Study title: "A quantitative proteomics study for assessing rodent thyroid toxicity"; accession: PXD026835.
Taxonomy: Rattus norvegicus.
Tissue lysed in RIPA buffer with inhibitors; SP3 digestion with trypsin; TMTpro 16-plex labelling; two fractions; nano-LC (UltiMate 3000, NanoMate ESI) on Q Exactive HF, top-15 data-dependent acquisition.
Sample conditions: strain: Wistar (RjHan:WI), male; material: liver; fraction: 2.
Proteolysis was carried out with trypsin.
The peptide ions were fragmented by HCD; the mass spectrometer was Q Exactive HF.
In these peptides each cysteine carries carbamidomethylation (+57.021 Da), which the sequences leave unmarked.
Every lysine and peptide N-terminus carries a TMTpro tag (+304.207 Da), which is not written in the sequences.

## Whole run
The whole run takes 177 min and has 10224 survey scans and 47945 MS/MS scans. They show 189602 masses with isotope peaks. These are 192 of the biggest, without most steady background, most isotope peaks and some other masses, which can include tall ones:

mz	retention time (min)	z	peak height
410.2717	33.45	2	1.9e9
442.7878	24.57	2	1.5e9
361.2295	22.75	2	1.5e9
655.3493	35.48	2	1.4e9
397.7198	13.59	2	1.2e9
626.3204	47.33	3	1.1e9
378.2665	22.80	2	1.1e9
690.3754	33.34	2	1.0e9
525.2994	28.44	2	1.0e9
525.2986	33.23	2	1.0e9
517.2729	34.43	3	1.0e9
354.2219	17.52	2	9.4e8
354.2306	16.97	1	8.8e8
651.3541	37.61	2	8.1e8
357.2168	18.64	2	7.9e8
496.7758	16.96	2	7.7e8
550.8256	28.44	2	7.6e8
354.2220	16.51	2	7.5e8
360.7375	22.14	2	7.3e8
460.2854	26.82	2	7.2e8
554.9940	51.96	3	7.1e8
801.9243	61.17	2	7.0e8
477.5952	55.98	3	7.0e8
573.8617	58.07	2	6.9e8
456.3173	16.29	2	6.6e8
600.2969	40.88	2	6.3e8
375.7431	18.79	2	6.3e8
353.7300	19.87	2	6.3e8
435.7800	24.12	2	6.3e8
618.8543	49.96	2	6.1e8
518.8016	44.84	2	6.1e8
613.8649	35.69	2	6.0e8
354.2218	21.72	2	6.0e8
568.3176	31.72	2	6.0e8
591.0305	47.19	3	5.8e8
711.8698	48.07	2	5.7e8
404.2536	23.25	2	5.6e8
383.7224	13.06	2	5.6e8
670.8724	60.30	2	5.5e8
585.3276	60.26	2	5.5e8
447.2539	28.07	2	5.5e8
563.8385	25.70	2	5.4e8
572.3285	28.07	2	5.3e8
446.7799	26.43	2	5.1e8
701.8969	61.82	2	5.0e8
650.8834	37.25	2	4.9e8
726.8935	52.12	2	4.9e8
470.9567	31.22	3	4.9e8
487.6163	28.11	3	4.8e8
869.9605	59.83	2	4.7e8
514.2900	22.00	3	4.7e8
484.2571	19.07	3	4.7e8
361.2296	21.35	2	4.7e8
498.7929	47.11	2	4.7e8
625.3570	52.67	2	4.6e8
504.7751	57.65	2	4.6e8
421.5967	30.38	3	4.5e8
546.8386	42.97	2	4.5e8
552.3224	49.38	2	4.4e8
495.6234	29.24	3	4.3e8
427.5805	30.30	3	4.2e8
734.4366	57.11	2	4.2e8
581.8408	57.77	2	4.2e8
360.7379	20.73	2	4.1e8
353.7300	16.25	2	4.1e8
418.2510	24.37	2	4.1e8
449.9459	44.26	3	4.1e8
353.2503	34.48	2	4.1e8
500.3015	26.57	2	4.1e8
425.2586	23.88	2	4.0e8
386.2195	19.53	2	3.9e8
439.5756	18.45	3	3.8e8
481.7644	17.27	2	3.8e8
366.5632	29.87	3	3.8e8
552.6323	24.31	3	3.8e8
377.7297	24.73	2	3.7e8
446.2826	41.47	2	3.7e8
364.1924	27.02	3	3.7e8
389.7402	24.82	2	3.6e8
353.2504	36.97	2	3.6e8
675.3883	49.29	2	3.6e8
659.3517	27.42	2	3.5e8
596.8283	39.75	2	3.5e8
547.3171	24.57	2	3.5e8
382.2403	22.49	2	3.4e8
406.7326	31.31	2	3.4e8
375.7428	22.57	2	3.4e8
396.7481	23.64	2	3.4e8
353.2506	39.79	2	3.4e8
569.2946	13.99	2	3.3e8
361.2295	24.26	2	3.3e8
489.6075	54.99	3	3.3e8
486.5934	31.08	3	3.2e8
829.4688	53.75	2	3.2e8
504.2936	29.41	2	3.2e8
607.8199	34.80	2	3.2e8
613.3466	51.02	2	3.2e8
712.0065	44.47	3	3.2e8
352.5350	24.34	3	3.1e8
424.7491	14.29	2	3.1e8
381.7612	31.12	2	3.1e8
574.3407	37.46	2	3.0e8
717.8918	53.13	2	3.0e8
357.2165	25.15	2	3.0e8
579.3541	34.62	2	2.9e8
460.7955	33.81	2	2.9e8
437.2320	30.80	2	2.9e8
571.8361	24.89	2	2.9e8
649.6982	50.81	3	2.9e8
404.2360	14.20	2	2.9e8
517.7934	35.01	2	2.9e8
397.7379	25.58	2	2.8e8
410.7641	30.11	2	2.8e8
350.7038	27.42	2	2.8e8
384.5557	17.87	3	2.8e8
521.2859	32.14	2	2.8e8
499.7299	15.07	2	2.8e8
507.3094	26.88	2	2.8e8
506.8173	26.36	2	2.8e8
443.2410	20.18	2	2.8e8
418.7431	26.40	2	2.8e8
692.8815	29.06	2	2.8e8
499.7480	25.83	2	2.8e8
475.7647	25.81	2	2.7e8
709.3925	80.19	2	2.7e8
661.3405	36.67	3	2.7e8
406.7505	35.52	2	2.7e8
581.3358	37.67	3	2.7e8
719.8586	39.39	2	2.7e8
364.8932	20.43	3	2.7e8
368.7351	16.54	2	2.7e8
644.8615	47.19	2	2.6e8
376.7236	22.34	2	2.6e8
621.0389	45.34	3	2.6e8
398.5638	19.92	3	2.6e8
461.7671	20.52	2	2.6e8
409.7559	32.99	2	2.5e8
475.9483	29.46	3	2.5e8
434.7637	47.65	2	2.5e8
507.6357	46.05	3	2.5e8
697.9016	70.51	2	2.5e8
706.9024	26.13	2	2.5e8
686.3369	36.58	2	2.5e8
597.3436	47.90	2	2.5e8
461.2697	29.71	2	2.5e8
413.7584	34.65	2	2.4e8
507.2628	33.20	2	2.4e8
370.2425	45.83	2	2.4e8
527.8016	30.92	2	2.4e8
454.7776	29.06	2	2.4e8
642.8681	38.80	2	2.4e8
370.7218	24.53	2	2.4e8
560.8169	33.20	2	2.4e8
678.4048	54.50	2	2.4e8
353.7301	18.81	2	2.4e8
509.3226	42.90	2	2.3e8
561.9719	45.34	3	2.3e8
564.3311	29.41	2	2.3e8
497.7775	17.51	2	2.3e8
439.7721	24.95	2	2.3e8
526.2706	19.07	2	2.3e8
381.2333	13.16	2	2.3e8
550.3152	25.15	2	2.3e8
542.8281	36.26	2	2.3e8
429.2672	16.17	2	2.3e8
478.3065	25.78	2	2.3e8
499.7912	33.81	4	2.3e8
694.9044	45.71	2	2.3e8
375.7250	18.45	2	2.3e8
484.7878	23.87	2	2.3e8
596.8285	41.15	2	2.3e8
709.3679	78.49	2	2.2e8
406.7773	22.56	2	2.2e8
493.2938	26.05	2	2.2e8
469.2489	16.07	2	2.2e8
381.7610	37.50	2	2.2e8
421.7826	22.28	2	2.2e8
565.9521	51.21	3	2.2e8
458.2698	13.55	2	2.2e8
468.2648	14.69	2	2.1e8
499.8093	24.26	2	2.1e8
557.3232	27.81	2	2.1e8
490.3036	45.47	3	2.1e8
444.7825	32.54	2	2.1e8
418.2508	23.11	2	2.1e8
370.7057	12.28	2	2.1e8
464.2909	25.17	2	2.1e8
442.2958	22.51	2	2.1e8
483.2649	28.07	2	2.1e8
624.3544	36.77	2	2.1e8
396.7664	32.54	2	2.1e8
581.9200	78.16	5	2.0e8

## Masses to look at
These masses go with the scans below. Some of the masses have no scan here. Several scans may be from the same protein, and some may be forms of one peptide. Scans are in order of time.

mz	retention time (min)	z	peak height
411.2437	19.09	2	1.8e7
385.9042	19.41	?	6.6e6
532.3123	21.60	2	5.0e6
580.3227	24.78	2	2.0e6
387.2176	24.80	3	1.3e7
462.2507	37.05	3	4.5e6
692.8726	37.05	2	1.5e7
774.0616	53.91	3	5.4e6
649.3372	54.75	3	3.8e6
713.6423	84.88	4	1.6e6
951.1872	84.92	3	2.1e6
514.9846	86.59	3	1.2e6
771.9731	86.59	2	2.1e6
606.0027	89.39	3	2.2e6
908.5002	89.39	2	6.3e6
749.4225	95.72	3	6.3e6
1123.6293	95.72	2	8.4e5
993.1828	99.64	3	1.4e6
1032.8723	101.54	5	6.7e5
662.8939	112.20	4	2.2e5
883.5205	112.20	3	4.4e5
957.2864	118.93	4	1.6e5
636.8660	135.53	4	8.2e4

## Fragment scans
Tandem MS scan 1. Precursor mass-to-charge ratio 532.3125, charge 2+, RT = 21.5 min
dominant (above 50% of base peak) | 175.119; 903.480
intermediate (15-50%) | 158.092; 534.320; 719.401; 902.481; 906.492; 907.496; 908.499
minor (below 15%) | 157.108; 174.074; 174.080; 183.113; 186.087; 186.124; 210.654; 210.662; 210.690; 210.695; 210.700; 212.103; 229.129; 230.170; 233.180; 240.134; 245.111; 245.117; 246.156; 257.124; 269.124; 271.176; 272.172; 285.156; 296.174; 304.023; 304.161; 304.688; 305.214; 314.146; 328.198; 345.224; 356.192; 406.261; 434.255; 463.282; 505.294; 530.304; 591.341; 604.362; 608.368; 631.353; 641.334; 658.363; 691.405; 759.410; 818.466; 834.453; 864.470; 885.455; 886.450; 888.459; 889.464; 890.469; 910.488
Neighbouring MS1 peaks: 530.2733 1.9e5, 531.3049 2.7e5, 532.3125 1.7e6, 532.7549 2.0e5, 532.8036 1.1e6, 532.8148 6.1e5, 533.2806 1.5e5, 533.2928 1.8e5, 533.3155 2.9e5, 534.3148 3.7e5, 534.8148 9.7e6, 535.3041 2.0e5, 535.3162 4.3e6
Candidates:
1) TGAGQVAR | 0.99
Protein: DDRGK domain-containing protein 1 (Ddrgk1, D3ZAS9)
Explained peaks:
175.119 → y1 +R
246.156 → y2 +A
345.224 → y3 +V
530.304 → y5 +GQ
658.363 → y7 +GA
406.261 → b1 +T
463.282 → b2 +G
534.320 → b3 +A
591.341 → b4 +G
719.401 → b5 +Q
818.466 → b6 +V
157.108 → y1-18
158.092 → y1-17
229.129 → y2-17
328.198 → y3-17
641.334 → y7-17
691.405 → a5
186.087 → internal GAG
257.124 → internal AGQ
285.156 → internal GQV
314.146 → internal GAGQ
356.192 → internal AGQV
305.214 → tag ion

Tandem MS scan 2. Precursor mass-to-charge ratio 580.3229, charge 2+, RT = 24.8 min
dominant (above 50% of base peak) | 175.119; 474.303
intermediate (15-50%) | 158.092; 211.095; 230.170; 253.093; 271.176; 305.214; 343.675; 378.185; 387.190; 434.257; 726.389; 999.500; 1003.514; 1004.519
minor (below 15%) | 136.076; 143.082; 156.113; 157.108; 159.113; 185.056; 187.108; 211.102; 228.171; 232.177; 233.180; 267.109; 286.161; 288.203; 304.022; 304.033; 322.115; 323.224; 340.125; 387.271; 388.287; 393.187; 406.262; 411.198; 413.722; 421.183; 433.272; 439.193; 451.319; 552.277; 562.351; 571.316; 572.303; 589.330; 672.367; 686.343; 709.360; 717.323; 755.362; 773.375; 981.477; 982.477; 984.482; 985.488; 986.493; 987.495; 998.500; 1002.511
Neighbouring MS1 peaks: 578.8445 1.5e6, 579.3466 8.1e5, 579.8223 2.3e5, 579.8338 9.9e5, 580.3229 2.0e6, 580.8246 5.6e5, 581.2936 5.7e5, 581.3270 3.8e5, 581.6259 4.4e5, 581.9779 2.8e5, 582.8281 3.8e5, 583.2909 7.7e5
Candidates:
1) EHDSVLR | 0.99
Protein: Aspartate aminotransferase, cytoplasmic (Got1, P13221)
Explained peaks:
175.119 → y1 +R
288.203 → y2 +L
387.271 → y3 +V
474.303 → y4 +S
589.330 → y5 +D
726.389 → y6 +H
434.257 → b1 +E
571.316 → b2 +H
686.343 → b3 +D
773.375 → b4 +S
387.190 → b4^2+
157.108 → y1-18
158.092 → y1-17
271.176 → y2-17
572.303 → y5-17
286.161 → y5-18^2+
709.360 → y6-17
755.362 → b4-18
378.185 → b4-18^2+
406.262 → a1
159.113 → internal SV-28
187.108 → internal SV
253.093 → internal HD
322.115 → internal HDS-18
340.125 → internal HDS
439.193 → internal HDSV
305.214 → tag ion

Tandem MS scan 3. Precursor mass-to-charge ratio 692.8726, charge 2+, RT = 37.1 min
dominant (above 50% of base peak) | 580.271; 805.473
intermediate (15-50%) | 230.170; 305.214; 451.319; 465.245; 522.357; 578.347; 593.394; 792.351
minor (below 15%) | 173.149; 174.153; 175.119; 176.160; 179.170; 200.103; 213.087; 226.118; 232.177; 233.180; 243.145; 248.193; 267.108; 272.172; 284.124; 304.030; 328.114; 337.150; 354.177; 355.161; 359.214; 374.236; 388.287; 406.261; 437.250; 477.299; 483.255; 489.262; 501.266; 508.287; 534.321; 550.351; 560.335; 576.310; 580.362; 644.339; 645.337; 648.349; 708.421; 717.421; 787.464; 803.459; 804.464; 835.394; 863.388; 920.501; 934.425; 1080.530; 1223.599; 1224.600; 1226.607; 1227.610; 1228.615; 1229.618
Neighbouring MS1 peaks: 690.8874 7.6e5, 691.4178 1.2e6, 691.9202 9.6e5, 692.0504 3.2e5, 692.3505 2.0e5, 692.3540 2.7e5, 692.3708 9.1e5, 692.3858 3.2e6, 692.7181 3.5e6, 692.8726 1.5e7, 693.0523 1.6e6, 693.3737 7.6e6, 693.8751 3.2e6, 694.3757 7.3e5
Candidates:
1) CDPDAAK | 0.99
Protein: inorganic diphosphatase (Ppa1, Q499R7)
Explained peaks:
451.319 → y1 +K
522.357 → y2 +A
593.394 → y3 +A
708.421 → y4 +D
805.473 → y5 +P
920.501 → y6 +D
465.245 → b1 +C
580.271 → b2 +D
792.351 → b4 +PD
863.388 → b5 +A
934.425 → b6 +A
787.464 → y5-18
437.250 → a1
835.394 → a5
213.087 → internal DP
284.124 → internal PDA
328.114 → internal DPD
355.161 → internal PDAA
305.214 → tag ion

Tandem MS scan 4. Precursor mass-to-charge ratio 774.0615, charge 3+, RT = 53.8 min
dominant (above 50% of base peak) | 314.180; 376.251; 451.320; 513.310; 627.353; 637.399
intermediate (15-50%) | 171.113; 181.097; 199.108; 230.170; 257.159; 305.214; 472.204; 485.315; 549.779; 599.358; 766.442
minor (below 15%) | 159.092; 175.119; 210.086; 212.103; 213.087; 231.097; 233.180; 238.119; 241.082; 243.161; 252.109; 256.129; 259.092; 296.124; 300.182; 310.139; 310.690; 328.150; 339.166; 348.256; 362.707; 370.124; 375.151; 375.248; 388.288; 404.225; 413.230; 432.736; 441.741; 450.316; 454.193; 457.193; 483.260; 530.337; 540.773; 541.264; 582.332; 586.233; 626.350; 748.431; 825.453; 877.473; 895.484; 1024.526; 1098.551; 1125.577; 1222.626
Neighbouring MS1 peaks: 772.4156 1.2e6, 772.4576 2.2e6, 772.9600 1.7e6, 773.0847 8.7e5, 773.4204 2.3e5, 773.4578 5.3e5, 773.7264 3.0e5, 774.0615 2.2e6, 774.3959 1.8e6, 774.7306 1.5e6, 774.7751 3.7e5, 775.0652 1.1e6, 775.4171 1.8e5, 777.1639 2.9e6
Candidates:
1) AHNPTGTDPTEEEWK | 0.99
Protein: Aspartate aminotransferase, cytoplasmic (Got1, P13221)
Explained peaks:
451.320 → y1 +K
637.399 → y2 +W
766.442 → y3 +E
895.484 → y4 +E
1024.526 → y5 +E
1125.577 → y6 +T
1222.626 → y7 +P
376.251 → b1 +A
513.310 → b2 +H
257.159 → b2^2+
627.353 → b3 +N
314.180 → b3^2+
362.707 → b4^2+ +P
825.453 → b5 +T
413.230 → b5^2+
441.741 → b6^2+ +G
1098.551 → b8 +TD
549.779 → b8^2+
310.690 → y2-17^2+
748.431 → y3-18
877.473 → y4-18
404.225 → b5-18^2+
432.736 → b6-18^2+
483.260 → b7-18^2+
540.773 → b8-18^2+
541.264 → b8-17^2+
348.256 → a1
485.315 → a2
599.358 → a3
171.113 → internal PT-28
181.097 → internal PT-18
199.108 → internal PT
212.103 → internal NP
213.087 → internal DP
231.097 → internal TE
238.119 → internal PTG-18
241.082 → internal EE-18
252.109 → internal HN
256.129 → internal PTG
259.092 → internal EE
310.139 → internal PTE-18
328.150 → internal PTE
375.151 → internal TGTD
457.193 → internal PTEE
472.204 → internal PTGTD
586.233 → internal PTEEE
159.092 → imm W
305.214 → tag ion

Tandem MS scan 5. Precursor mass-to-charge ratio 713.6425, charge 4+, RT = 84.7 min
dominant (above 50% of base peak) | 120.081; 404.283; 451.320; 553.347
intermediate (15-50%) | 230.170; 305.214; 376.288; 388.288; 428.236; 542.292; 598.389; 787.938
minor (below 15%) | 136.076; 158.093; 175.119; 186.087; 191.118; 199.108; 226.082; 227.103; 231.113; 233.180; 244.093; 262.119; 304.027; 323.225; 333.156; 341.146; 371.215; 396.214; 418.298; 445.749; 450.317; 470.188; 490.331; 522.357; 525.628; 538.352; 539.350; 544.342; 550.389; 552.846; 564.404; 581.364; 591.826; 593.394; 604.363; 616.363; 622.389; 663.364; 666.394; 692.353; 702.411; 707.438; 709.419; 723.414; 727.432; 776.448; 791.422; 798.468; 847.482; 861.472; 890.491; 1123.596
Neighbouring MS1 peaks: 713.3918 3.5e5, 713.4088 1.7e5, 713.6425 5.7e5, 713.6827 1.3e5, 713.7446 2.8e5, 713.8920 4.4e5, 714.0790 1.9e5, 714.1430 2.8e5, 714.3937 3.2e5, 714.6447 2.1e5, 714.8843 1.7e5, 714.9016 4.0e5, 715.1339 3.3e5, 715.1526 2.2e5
Candidates:
1) VPDGKPENEFAFNAEFK | 0.99
Protein: inorganic diphosphatase (Ppa1, Q499R7)
Explained peaks:
451.320 → y1 +K
598.389 → y2 +F
727.432 → y3 +E
798.468 → y4 +A
404.283 → b1 +V
616.363 → b3 +PD
553.347 → b5^2+ +GK
666.394 → b7^2+ +PE
723.414 → b8^2+ +N
787.938 → b9^2+ +E
861.472 → b10^2+ +F
581.364 → y2-17
709.419 → y3-18
544.342 → b5-18^2+
376.288 → a1
158.093 → internal NA-28
186.087 → internal NA
199.108 → internal PE-28
226.082 → internal EN-18
227.103 → internal PE
244.093 → internal EN
262.119 → internal FN
333.156 → internal AFN
341.146 → internal PEN
470.188 → internal PENE
490.331 → internal GK
702.411 → internal PDGK
120.081 → imm F
305.214 → tag ion

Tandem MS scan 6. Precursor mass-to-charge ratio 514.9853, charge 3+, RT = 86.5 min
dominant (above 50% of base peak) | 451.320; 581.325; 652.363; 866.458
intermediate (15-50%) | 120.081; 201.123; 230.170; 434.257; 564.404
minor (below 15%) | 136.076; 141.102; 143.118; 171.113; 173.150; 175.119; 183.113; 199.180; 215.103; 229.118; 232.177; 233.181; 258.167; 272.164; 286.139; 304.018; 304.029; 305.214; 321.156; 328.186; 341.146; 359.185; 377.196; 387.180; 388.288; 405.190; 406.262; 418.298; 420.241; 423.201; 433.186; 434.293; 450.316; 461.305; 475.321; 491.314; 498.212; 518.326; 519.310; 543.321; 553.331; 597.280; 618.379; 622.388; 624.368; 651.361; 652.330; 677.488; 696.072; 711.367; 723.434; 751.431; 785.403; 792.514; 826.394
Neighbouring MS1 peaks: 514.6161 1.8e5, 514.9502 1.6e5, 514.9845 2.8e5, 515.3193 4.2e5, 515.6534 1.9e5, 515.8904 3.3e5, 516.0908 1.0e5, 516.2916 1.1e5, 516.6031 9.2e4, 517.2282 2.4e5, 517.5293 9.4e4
Candidates:
1) EFAVDIIK | 0.99
Protein: inorganic diphosphatase (Ppa1, Q499R7)
Explained peaks:
451.320 → y1 +K
564.404 → y2 +I
677.488 → y3 +I
792.514 → y4 +D
434.257 → b1 +E
581.325 → b2 +F
652.363 → b3 +A
751.431 → b4 +V
866.458 → b5 +D
434.293 → y1-17
406.262 → a1
553.331 → a2
624.368 → a3
723.434 → a4
143.118 → internal AV-28
171.113 → internal AV
201.123 → internal DI-28
215.103 → internal VD
229.118 → internal DI
286.139 → internal AVD
328.186 → internal VDI
120.081 → imm F
305.214 → tag ion

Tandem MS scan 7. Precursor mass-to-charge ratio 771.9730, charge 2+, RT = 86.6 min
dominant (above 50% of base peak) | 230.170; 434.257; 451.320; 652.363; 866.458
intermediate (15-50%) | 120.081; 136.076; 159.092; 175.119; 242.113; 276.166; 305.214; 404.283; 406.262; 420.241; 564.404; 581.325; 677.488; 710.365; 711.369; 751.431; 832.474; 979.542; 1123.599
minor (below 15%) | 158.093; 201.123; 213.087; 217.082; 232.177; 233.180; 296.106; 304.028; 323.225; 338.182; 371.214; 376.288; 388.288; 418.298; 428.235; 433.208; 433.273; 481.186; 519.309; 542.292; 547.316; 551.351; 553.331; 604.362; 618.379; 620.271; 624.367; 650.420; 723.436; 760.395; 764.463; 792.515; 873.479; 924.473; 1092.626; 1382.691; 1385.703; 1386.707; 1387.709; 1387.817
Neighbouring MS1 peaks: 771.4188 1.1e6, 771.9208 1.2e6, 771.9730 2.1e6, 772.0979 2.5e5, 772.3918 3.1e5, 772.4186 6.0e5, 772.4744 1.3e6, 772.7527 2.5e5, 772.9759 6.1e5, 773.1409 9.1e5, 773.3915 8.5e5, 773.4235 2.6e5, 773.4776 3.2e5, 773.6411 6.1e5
Same neutral mass as scan 6, at another charge and at about the same time. Shared peaks include scan 6's b2, b3, b4, b5, y1, y2, y3 and y4.
Candidates:
1) EFAVDIIK | 0.99
Protein: inorganic diphosphatase (Ppa1, Q499R7)
Explained peaks:
451.320 → y1 +K
564.404 → y2 +I
677.488 → y3 +I
792.515 → y4 +D
434.257 → b1 +E
581.325 → b2 +F
652.363 → b3 +A
751.431 → b4 +V
866.458 → b5 +D
979.542 → b6 +I
1092.626 → b7 +I
406.262 → a1
553.331 → a2
624.367 → a3
723.436 → a4
433.208 → internal FAVD
120.081 → imm F
305.214 → tag ion

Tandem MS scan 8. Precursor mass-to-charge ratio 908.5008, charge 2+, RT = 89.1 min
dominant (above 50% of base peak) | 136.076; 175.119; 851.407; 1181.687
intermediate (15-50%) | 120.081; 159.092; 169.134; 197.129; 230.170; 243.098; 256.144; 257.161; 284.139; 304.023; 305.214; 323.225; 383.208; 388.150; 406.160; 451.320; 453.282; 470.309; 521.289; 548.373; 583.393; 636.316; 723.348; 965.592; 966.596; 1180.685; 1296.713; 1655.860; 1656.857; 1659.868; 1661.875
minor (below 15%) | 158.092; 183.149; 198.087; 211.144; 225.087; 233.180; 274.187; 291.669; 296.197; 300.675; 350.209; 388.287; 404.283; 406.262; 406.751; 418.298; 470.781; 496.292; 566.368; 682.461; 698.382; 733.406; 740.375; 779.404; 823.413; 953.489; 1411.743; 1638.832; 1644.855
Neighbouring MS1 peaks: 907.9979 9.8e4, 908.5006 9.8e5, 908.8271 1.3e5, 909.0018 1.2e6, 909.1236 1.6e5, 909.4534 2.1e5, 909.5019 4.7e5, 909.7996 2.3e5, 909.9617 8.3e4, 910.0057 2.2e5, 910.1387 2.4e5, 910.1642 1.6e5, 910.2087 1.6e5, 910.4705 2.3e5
Candidates:
1) TDDSQPWVLPVVR | 0.99
Protein: Aspartate aminotransferase, cytoplasmic (Got1, P13221)
Explained peaks:
175.119 → y1 +R
274.187 → y2 +V
470.309 → y4 +PV
583.393 → y5 +L
682.461 → y6 +V
965.592 → y8 +PW
1180.685 → y10 +SQ
406.262 → b1 +T
521.289 → b2 +D
636.316 → b3 +D
723.348 → b4 +S
851.407 → b5 +Q
158.092 → y1-17
257.161 → y2-17
453.282 → y4-17
566.368 → y5-17
823.413 → a5
296.197 → internal PVV
383.208 → internal PWV
496.292 → internal PWVL
159.092 → imm W
305.214 → tag ion

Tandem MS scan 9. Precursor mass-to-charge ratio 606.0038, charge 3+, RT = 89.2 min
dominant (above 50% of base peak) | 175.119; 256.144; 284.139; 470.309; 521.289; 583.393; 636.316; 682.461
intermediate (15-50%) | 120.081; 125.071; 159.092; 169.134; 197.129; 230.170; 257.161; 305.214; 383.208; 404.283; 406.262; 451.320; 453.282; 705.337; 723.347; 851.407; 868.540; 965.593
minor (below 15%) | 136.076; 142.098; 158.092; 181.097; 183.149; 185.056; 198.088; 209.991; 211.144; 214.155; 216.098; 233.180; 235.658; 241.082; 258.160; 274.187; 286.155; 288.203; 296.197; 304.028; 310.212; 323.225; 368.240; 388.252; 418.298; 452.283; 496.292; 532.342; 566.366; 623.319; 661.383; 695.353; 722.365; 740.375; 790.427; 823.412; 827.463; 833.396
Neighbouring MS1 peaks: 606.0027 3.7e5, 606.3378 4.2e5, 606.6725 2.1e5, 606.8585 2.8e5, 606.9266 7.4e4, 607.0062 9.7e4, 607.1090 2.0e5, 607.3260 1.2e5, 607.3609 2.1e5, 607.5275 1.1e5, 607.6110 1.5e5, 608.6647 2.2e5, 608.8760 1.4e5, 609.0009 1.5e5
Same neutral mass as scan 8, in a different charge state and at about the same time. Recurring here: scan 8's b4, b5, y1, y2, y4, y5, y6 and y8.
Candidates:
1) TDDSQPWVLPVVR | 0.99
Protein: Aspartate aminotransferase, cytoplasmic (Got1, P13221)
Explained peaks:
175.119 → y1 +R
274.187 → y2 +V
470.309 → y4 +PV
235.658 → y4^2+
583.393 → y5 +L
682.461 → y6 +V
868.540 → y7 +W
965.593 → y8 +P
406.262 → b1 +T
521.289 → b2 +D
636.316 → b3 +D
723.347 → b4 +S
851.407 → b5 +Q
158.092 → y1-17
257.161 → y2-17
453.282 → y4-17
566.366 → y5-17
705.337 → b4-18
833.396 → b5-18
695.353 → a4
823.412 → a5
169.134 → internal PV-28
183.149 → internal LP-28
197.129 → internal PV
198.088 → internal SQ-18
211.144 → internal LP
216.098 → internal SQ
256.144 → internal PW-28
258.160 → internal WV-28
284.139 → internal PW
286.155 → internal WV
296.197 → internal PVV
310.212 → internal VLP
383.208 → internal PWV
496.292 → internal PWVL
159.092 → imm W
305.214 → tag ion

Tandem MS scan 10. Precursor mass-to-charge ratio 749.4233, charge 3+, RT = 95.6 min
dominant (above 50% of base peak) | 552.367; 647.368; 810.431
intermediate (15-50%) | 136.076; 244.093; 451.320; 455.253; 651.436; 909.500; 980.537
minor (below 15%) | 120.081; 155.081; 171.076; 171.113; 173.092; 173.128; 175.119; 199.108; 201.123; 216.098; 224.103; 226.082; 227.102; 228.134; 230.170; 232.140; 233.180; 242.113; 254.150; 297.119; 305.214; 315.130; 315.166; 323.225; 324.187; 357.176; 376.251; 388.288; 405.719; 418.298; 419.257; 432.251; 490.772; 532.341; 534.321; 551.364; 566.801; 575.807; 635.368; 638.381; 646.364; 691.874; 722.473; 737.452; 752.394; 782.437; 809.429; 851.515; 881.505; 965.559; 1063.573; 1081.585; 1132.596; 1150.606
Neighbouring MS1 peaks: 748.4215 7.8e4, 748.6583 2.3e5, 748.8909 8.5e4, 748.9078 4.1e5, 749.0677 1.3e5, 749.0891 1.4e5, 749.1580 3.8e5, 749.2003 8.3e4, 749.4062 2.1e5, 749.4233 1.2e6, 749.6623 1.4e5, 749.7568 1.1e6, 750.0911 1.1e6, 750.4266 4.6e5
Candidates:
1) NLDYVATSINEAVTK | 0.99
Protein: Aspartate aminotransferase, cytoplasmic (Got1, P13221)
Explained peaks:
451.320 → y1 +K
552.367 → y2 +T
651.436 → y3 +V
722.473 → y4 +A
851.515 → y5 +E
965.559 → y6 +N
419.257 → b1 +N
532.341 → b2 +L
647.368 → b3 +D
810.431 → b4 +Y
909.500 → b5 +V
980.537 → b6 +A
1081.585 → b7 +T
1063.573 → b7-18
1150.606 → b8-18
782.437 → a4
881.505 → a5
155.081 → internal AT-18
171.113 → internal VA
173.092 → internal AT
173.128 → internal SI-28
201.123 → internal SI
216.098 → internal NE-28
226.082 → internal NE-18
228.134 → internal IN
244.093 → internal NE
297.119 → internal NEA-18
315.130 → internal NEA
315.166 → internal SIN
357.176 → internal INE
136.076 → imm Y
305.214 → tag ion

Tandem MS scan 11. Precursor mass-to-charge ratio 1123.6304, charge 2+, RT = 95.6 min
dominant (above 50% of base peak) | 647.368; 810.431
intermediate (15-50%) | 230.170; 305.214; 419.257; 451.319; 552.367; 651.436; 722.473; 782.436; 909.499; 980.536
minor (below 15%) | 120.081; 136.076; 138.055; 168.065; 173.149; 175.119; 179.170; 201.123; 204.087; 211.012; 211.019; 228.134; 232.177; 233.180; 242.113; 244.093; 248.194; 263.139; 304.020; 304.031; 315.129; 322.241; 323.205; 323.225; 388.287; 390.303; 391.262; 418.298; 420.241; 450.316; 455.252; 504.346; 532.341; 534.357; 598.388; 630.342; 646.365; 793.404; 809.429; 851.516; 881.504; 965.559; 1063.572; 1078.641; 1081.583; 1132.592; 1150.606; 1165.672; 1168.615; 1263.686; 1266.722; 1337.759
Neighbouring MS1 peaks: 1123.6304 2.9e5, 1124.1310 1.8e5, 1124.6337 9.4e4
The same neutral mass as scan 10, at another charge and at about the same time. Recurring here: that scan's b6, b7, y1, y2, y3, y4, y5 and y6.
Candidates:
1) NLDYVATSINEAVTK | 0.99
Protein: Aspartate aminotransferase, cytoplasmic (Got1, P13221)
Explained peaks:
451.319 → y1 +K
552.367 → y2 +T
651.436 → y3 +V
722.473 → y4 +A
851.516 → y5 +E
965.559 → y6 +N
1078.641 → y7 +I
1165.672 → y8 +S
1266.722 → y9 +T
1337.759 → y10 +A
419.257 → b1 +N
532.341 → b2 +L
647.368 → b3 +D
810.431 → b4 +Y
909.499 → b5 +V
980.536 → b6 +A
1081.583 → b7 +T
1168.615 → b8 +S
534.357 → y2-18
630.342 → b3-17
793.404 → b4-17
1063.572 → b7-18
1150.606 → b8-18
1263.686 → b9-18
391.262 → a1
504.346 → a2
782.436 → a4
881.504 → a5
201.123 → internal SI
228.134 → internal IN
244.093 → internal NE
263.139 → internal YV
315.129 → internal NEA
136.076 → imm Y
305.214 → tag ion

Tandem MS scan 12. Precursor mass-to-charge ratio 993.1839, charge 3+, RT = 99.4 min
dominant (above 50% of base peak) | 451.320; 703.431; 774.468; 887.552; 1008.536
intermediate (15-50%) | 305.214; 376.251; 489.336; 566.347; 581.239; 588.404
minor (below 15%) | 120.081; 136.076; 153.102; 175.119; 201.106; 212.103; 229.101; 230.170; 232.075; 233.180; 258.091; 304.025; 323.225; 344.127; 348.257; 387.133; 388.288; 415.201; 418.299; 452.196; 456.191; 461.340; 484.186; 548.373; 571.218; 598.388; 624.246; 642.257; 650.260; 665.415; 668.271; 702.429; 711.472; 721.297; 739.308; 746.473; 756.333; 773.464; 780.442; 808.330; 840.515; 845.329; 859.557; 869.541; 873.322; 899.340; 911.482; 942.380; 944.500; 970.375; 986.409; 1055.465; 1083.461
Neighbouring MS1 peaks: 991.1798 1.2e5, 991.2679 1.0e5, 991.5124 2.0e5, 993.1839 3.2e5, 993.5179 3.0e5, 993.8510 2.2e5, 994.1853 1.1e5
Candidates:
1) AIVDALPPPCESACALPMDVDK | 0.99
Protein: inorganic diphosphatase (Ppa1, Q499R7)
Explained peaks:
451.320 → y1 +K
566.347 → y2 +D
665.415 → y3 +V
780.442 → y4 +D
911.482 → y5 +M
1008.536 → y6 +P
376.251 → b1 +A
489.336 → b2 +I
588.404 → b3 +V
703.431 → b4 +D
774.468 → b5 +A
887.552 → b6 +L
869.541 → b6-18
348.257 → a1
461.340 → a2
746.473 → a5
859.557 → a6
201.106 → internal PM-28
229.101 → internal PM
232.075 → internal AC
258.091 → internal PC
344.127 → internal PMD
387.133 → internal PCE
452.196 → internal PPPC
484.186 → internal PPCE
571.218 → internal PPCES
581.239 → internal PPPCE
642.257 → internal PPCESA
668.271 → internal PPPCES
305.214 → tag ion

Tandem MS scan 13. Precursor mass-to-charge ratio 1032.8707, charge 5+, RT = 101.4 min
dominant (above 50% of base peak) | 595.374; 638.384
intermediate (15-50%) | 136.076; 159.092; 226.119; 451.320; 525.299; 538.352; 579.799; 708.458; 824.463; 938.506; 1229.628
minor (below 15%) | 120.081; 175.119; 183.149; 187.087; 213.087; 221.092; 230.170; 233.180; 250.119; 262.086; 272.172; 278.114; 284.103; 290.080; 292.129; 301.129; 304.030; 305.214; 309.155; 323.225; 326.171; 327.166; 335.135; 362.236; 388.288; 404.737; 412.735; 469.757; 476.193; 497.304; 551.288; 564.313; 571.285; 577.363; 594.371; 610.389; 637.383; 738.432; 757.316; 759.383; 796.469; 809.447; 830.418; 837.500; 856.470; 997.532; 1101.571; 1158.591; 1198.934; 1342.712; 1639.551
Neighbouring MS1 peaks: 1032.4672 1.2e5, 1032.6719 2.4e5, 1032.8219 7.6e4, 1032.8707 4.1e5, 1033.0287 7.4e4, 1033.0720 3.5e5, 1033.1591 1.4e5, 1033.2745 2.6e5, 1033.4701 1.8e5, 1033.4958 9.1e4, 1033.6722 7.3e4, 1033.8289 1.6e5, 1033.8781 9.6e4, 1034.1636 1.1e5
Candidates:
1) GYIWNYGAIPQTWEDPGHSDEHTGCCGDNDPIDVCEIGSK as its M+2 isotope | 0.85
2) something else | 0.15
Protein: inorganic diphosphatase (Ppa1, Q499R7)
Explained peaks:
451.320 → y1 +K
538.352 → y2 +S
595.374 → y3 +G
708.458 → y4 +I
837.500 → y5 +E
997.532 → y6 +C
362.236 → b1 +G
525.299 → b2 +Y
638.384 → b3 +I
824.463 → b4 +W
938.506 → b5 +N
1101.571 → b6 +Y
1158.591 → b7 +G
1229.628 → b8 +A
1342.712 → b9 +I
577.363 → y3-18
497.304 → a2
610.389 → a3
796.469 → a4
213.087 → internal DP
221.092 → internal YG
226.119 → internal PQ
250.119 → internal NY-28
262.086 → internal CE-28
278.114 → internal NY
290.080 → internal CE
292.129 → internal YGA
301.129 → internal WN
309.155 → internal PQT-18
326.171 → internal DPI
327.166 → internal PQT
335.135 → internal NYG
757.316 → internal PQTWED
136.076 → imm Y
159.092 → imm W
305.214 → tag ion

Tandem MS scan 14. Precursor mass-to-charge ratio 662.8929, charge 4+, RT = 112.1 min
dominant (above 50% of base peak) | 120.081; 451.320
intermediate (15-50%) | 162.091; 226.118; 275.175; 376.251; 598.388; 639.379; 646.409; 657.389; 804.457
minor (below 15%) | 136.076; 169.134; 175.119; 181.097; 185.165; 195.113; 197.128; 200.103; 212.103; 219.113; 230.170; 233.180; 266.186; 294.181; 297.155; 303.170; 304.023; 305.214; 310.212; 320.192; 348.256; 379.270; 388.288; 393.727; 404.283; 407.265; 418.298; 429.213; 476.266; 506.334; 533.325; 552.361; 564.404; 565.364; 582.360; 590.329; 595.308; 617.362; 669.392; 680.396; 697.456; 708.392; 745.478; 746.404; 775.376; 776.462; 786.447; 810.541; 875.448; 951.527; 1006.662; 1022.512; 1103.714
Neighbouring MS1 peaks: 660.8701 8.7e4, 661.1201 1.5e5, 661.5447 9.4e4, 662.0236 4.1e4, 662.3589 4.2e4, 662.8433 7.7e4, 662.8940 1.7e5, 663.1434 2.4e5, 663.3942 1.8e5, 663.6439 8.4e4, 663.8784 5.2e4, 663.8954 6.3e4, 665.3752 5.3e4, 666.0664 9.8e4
Candidates:
1) APPSFFAQVPQAPPVLVFK | 0.99
Protein: Aspartate aminotransferase, cytoplasmic (Got1, P13221)
Explained peaks:
451.320 → y1 +K
598.388 → y2 +F
697.456 → y3 +V
810.541 → y4 +L
1006.662 → y6 +PV
1103.714 → y7 +P
552.361 → y7^2+
376.251 → b1 +A
657.389 → b4 +PPS
804.457 → b5 +F
951.527 → b6 +F
639.379 → b4-18
786.447 → b5-18
348.256 → a1
776.462 → a5
169.134 → internal VP-28
195.113 → internal PP
197.128 → internal VP
200.103 → internal AQ
219.113 → internal FA
226.118 → internal PQ
294.181 → internal PPV
297.155 → internal PQA
310.212 → internal PVL
407.265 → internal PPVL
429.213 → internal PPSF
506.334 → internal PPVLV
590.329 → internal PQAPPV
120.081 → imm F
305.214 → tag ion

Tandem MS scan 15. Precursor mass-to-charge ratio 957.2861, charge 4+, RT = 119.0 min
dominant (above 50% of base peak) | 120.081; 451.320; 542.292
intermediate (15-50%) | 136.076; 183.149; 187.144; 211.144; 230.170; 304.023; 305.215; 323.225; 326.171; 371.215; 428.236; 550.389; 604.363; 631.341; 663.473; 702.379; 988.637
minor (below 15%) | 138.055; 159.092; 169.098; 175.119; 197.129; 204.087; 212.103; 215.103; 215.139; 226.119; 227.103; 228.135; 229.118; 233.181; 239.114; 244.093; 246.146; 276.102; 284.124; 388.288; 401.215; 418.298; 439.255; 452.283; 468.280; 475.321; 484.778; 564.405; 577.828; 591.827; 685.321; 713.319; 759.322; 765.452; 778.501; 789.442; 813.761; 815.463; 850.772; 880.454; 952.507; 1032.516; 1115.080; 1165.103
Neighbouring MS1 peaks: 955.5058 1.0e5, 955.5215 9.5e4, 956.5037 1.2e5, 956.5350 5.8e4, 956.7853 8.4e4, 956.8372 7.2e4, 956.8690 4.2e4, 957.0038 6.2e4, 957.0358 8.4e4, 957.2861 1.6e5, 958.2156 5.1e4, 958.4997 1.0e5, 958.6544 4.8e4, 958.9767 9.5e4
Candidates: not identified

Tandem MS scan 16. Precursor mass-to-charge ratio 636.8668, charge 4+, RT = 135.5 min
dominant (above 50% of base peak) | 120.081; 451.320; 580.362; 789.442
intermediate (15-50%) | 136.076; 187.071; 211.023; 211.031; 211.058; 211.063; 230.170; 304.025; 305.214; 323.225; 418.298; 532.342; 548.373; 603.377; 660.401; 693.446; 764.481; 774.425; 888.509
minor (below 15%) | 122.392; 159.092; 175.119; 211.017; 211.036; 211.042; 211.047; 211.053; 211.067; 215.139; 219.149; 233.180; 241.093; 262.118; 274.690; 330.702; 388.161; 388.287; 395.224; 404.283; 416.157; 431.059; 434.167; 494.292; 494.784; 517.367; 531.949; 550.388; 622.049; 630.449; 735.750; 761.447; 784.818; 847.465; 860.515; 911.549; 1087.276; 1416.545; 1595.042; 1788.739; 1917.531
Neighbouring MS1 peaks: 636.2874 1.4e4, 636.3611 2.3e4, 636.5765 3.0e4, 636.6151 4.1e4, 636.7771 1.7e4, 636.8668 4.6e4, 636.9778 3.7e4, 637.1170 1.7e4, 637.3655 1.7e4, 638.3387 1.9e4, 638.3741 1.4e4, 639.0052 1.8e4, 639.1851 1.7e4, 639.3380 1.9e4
Candidates: none found

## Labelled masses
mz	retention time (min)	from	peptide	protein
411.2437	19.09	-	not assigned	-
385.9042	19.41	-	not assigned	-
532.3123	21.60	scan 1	TGAGQVAR	Ddrgk1
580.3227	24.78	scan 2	EHDSVLR	Got1
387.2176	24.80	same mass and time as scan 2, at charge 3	EHDSVLR	Got1
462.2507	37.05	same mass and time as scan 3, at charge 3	CDPDAAK	Ppa1
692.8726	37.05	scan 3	CDPDAAK	Ppa1
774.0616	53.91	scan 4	AHNPTGTDPTEEEWK	Got1
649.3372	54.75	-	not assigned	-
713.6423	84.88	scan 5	VPDGKPENEFAFNAEFK	Ppa1
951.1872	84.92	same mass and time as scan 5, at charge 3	VPDGKPENEFAFNAEFK	Ppa1
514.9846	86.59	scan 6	EFAVDIIK	Ppa1
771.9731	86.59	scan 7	EFAVDIIK	Ppa1
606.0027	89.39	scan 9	TDDSQPWVLPVVR	Got1
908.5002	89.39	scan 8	TDDSQPWVLPVVR	Got1
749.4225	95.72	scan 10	NLDYVATSINEAVTK	Got1
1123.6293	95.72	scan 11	NLDYVATSINEAVTK	Got1
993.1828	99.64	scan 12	AIVDALPPPCESACALPMDVDK	Ppa1
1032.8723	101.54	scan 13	GYIWNYGAIPQTWEDPGHSDEHTGCCGDNDPIDVCEIGSK as its M+2 isotope	Ppa1
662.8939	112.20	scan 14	APPSFFAQVPQAPPVLVFK	Got1
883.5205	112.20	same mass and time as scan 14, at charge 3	APPSFFAQVPQAPPVLVFK	Got1
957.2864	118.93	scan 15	not assigned	-
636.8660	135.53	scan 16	not assigned	-

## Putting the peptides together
- Scans 2, 4, 8, 9, 10, 11 and 14: 5 peptides of Aspartate aminotransferase, cytoplasmic (Got1, P13221). These scans cover residues 2-20, 43-55, 193-207, 277-283 and 397-411 of its 413 residues.
- Scans 3, 5, 6, 7, 12 and 13: 5 peptides of inorganic diphosphatase (Ppa1, Q499R7). These scans cover residues 131-170, 237-253, 256-263 and 296-324 of its 331 residues.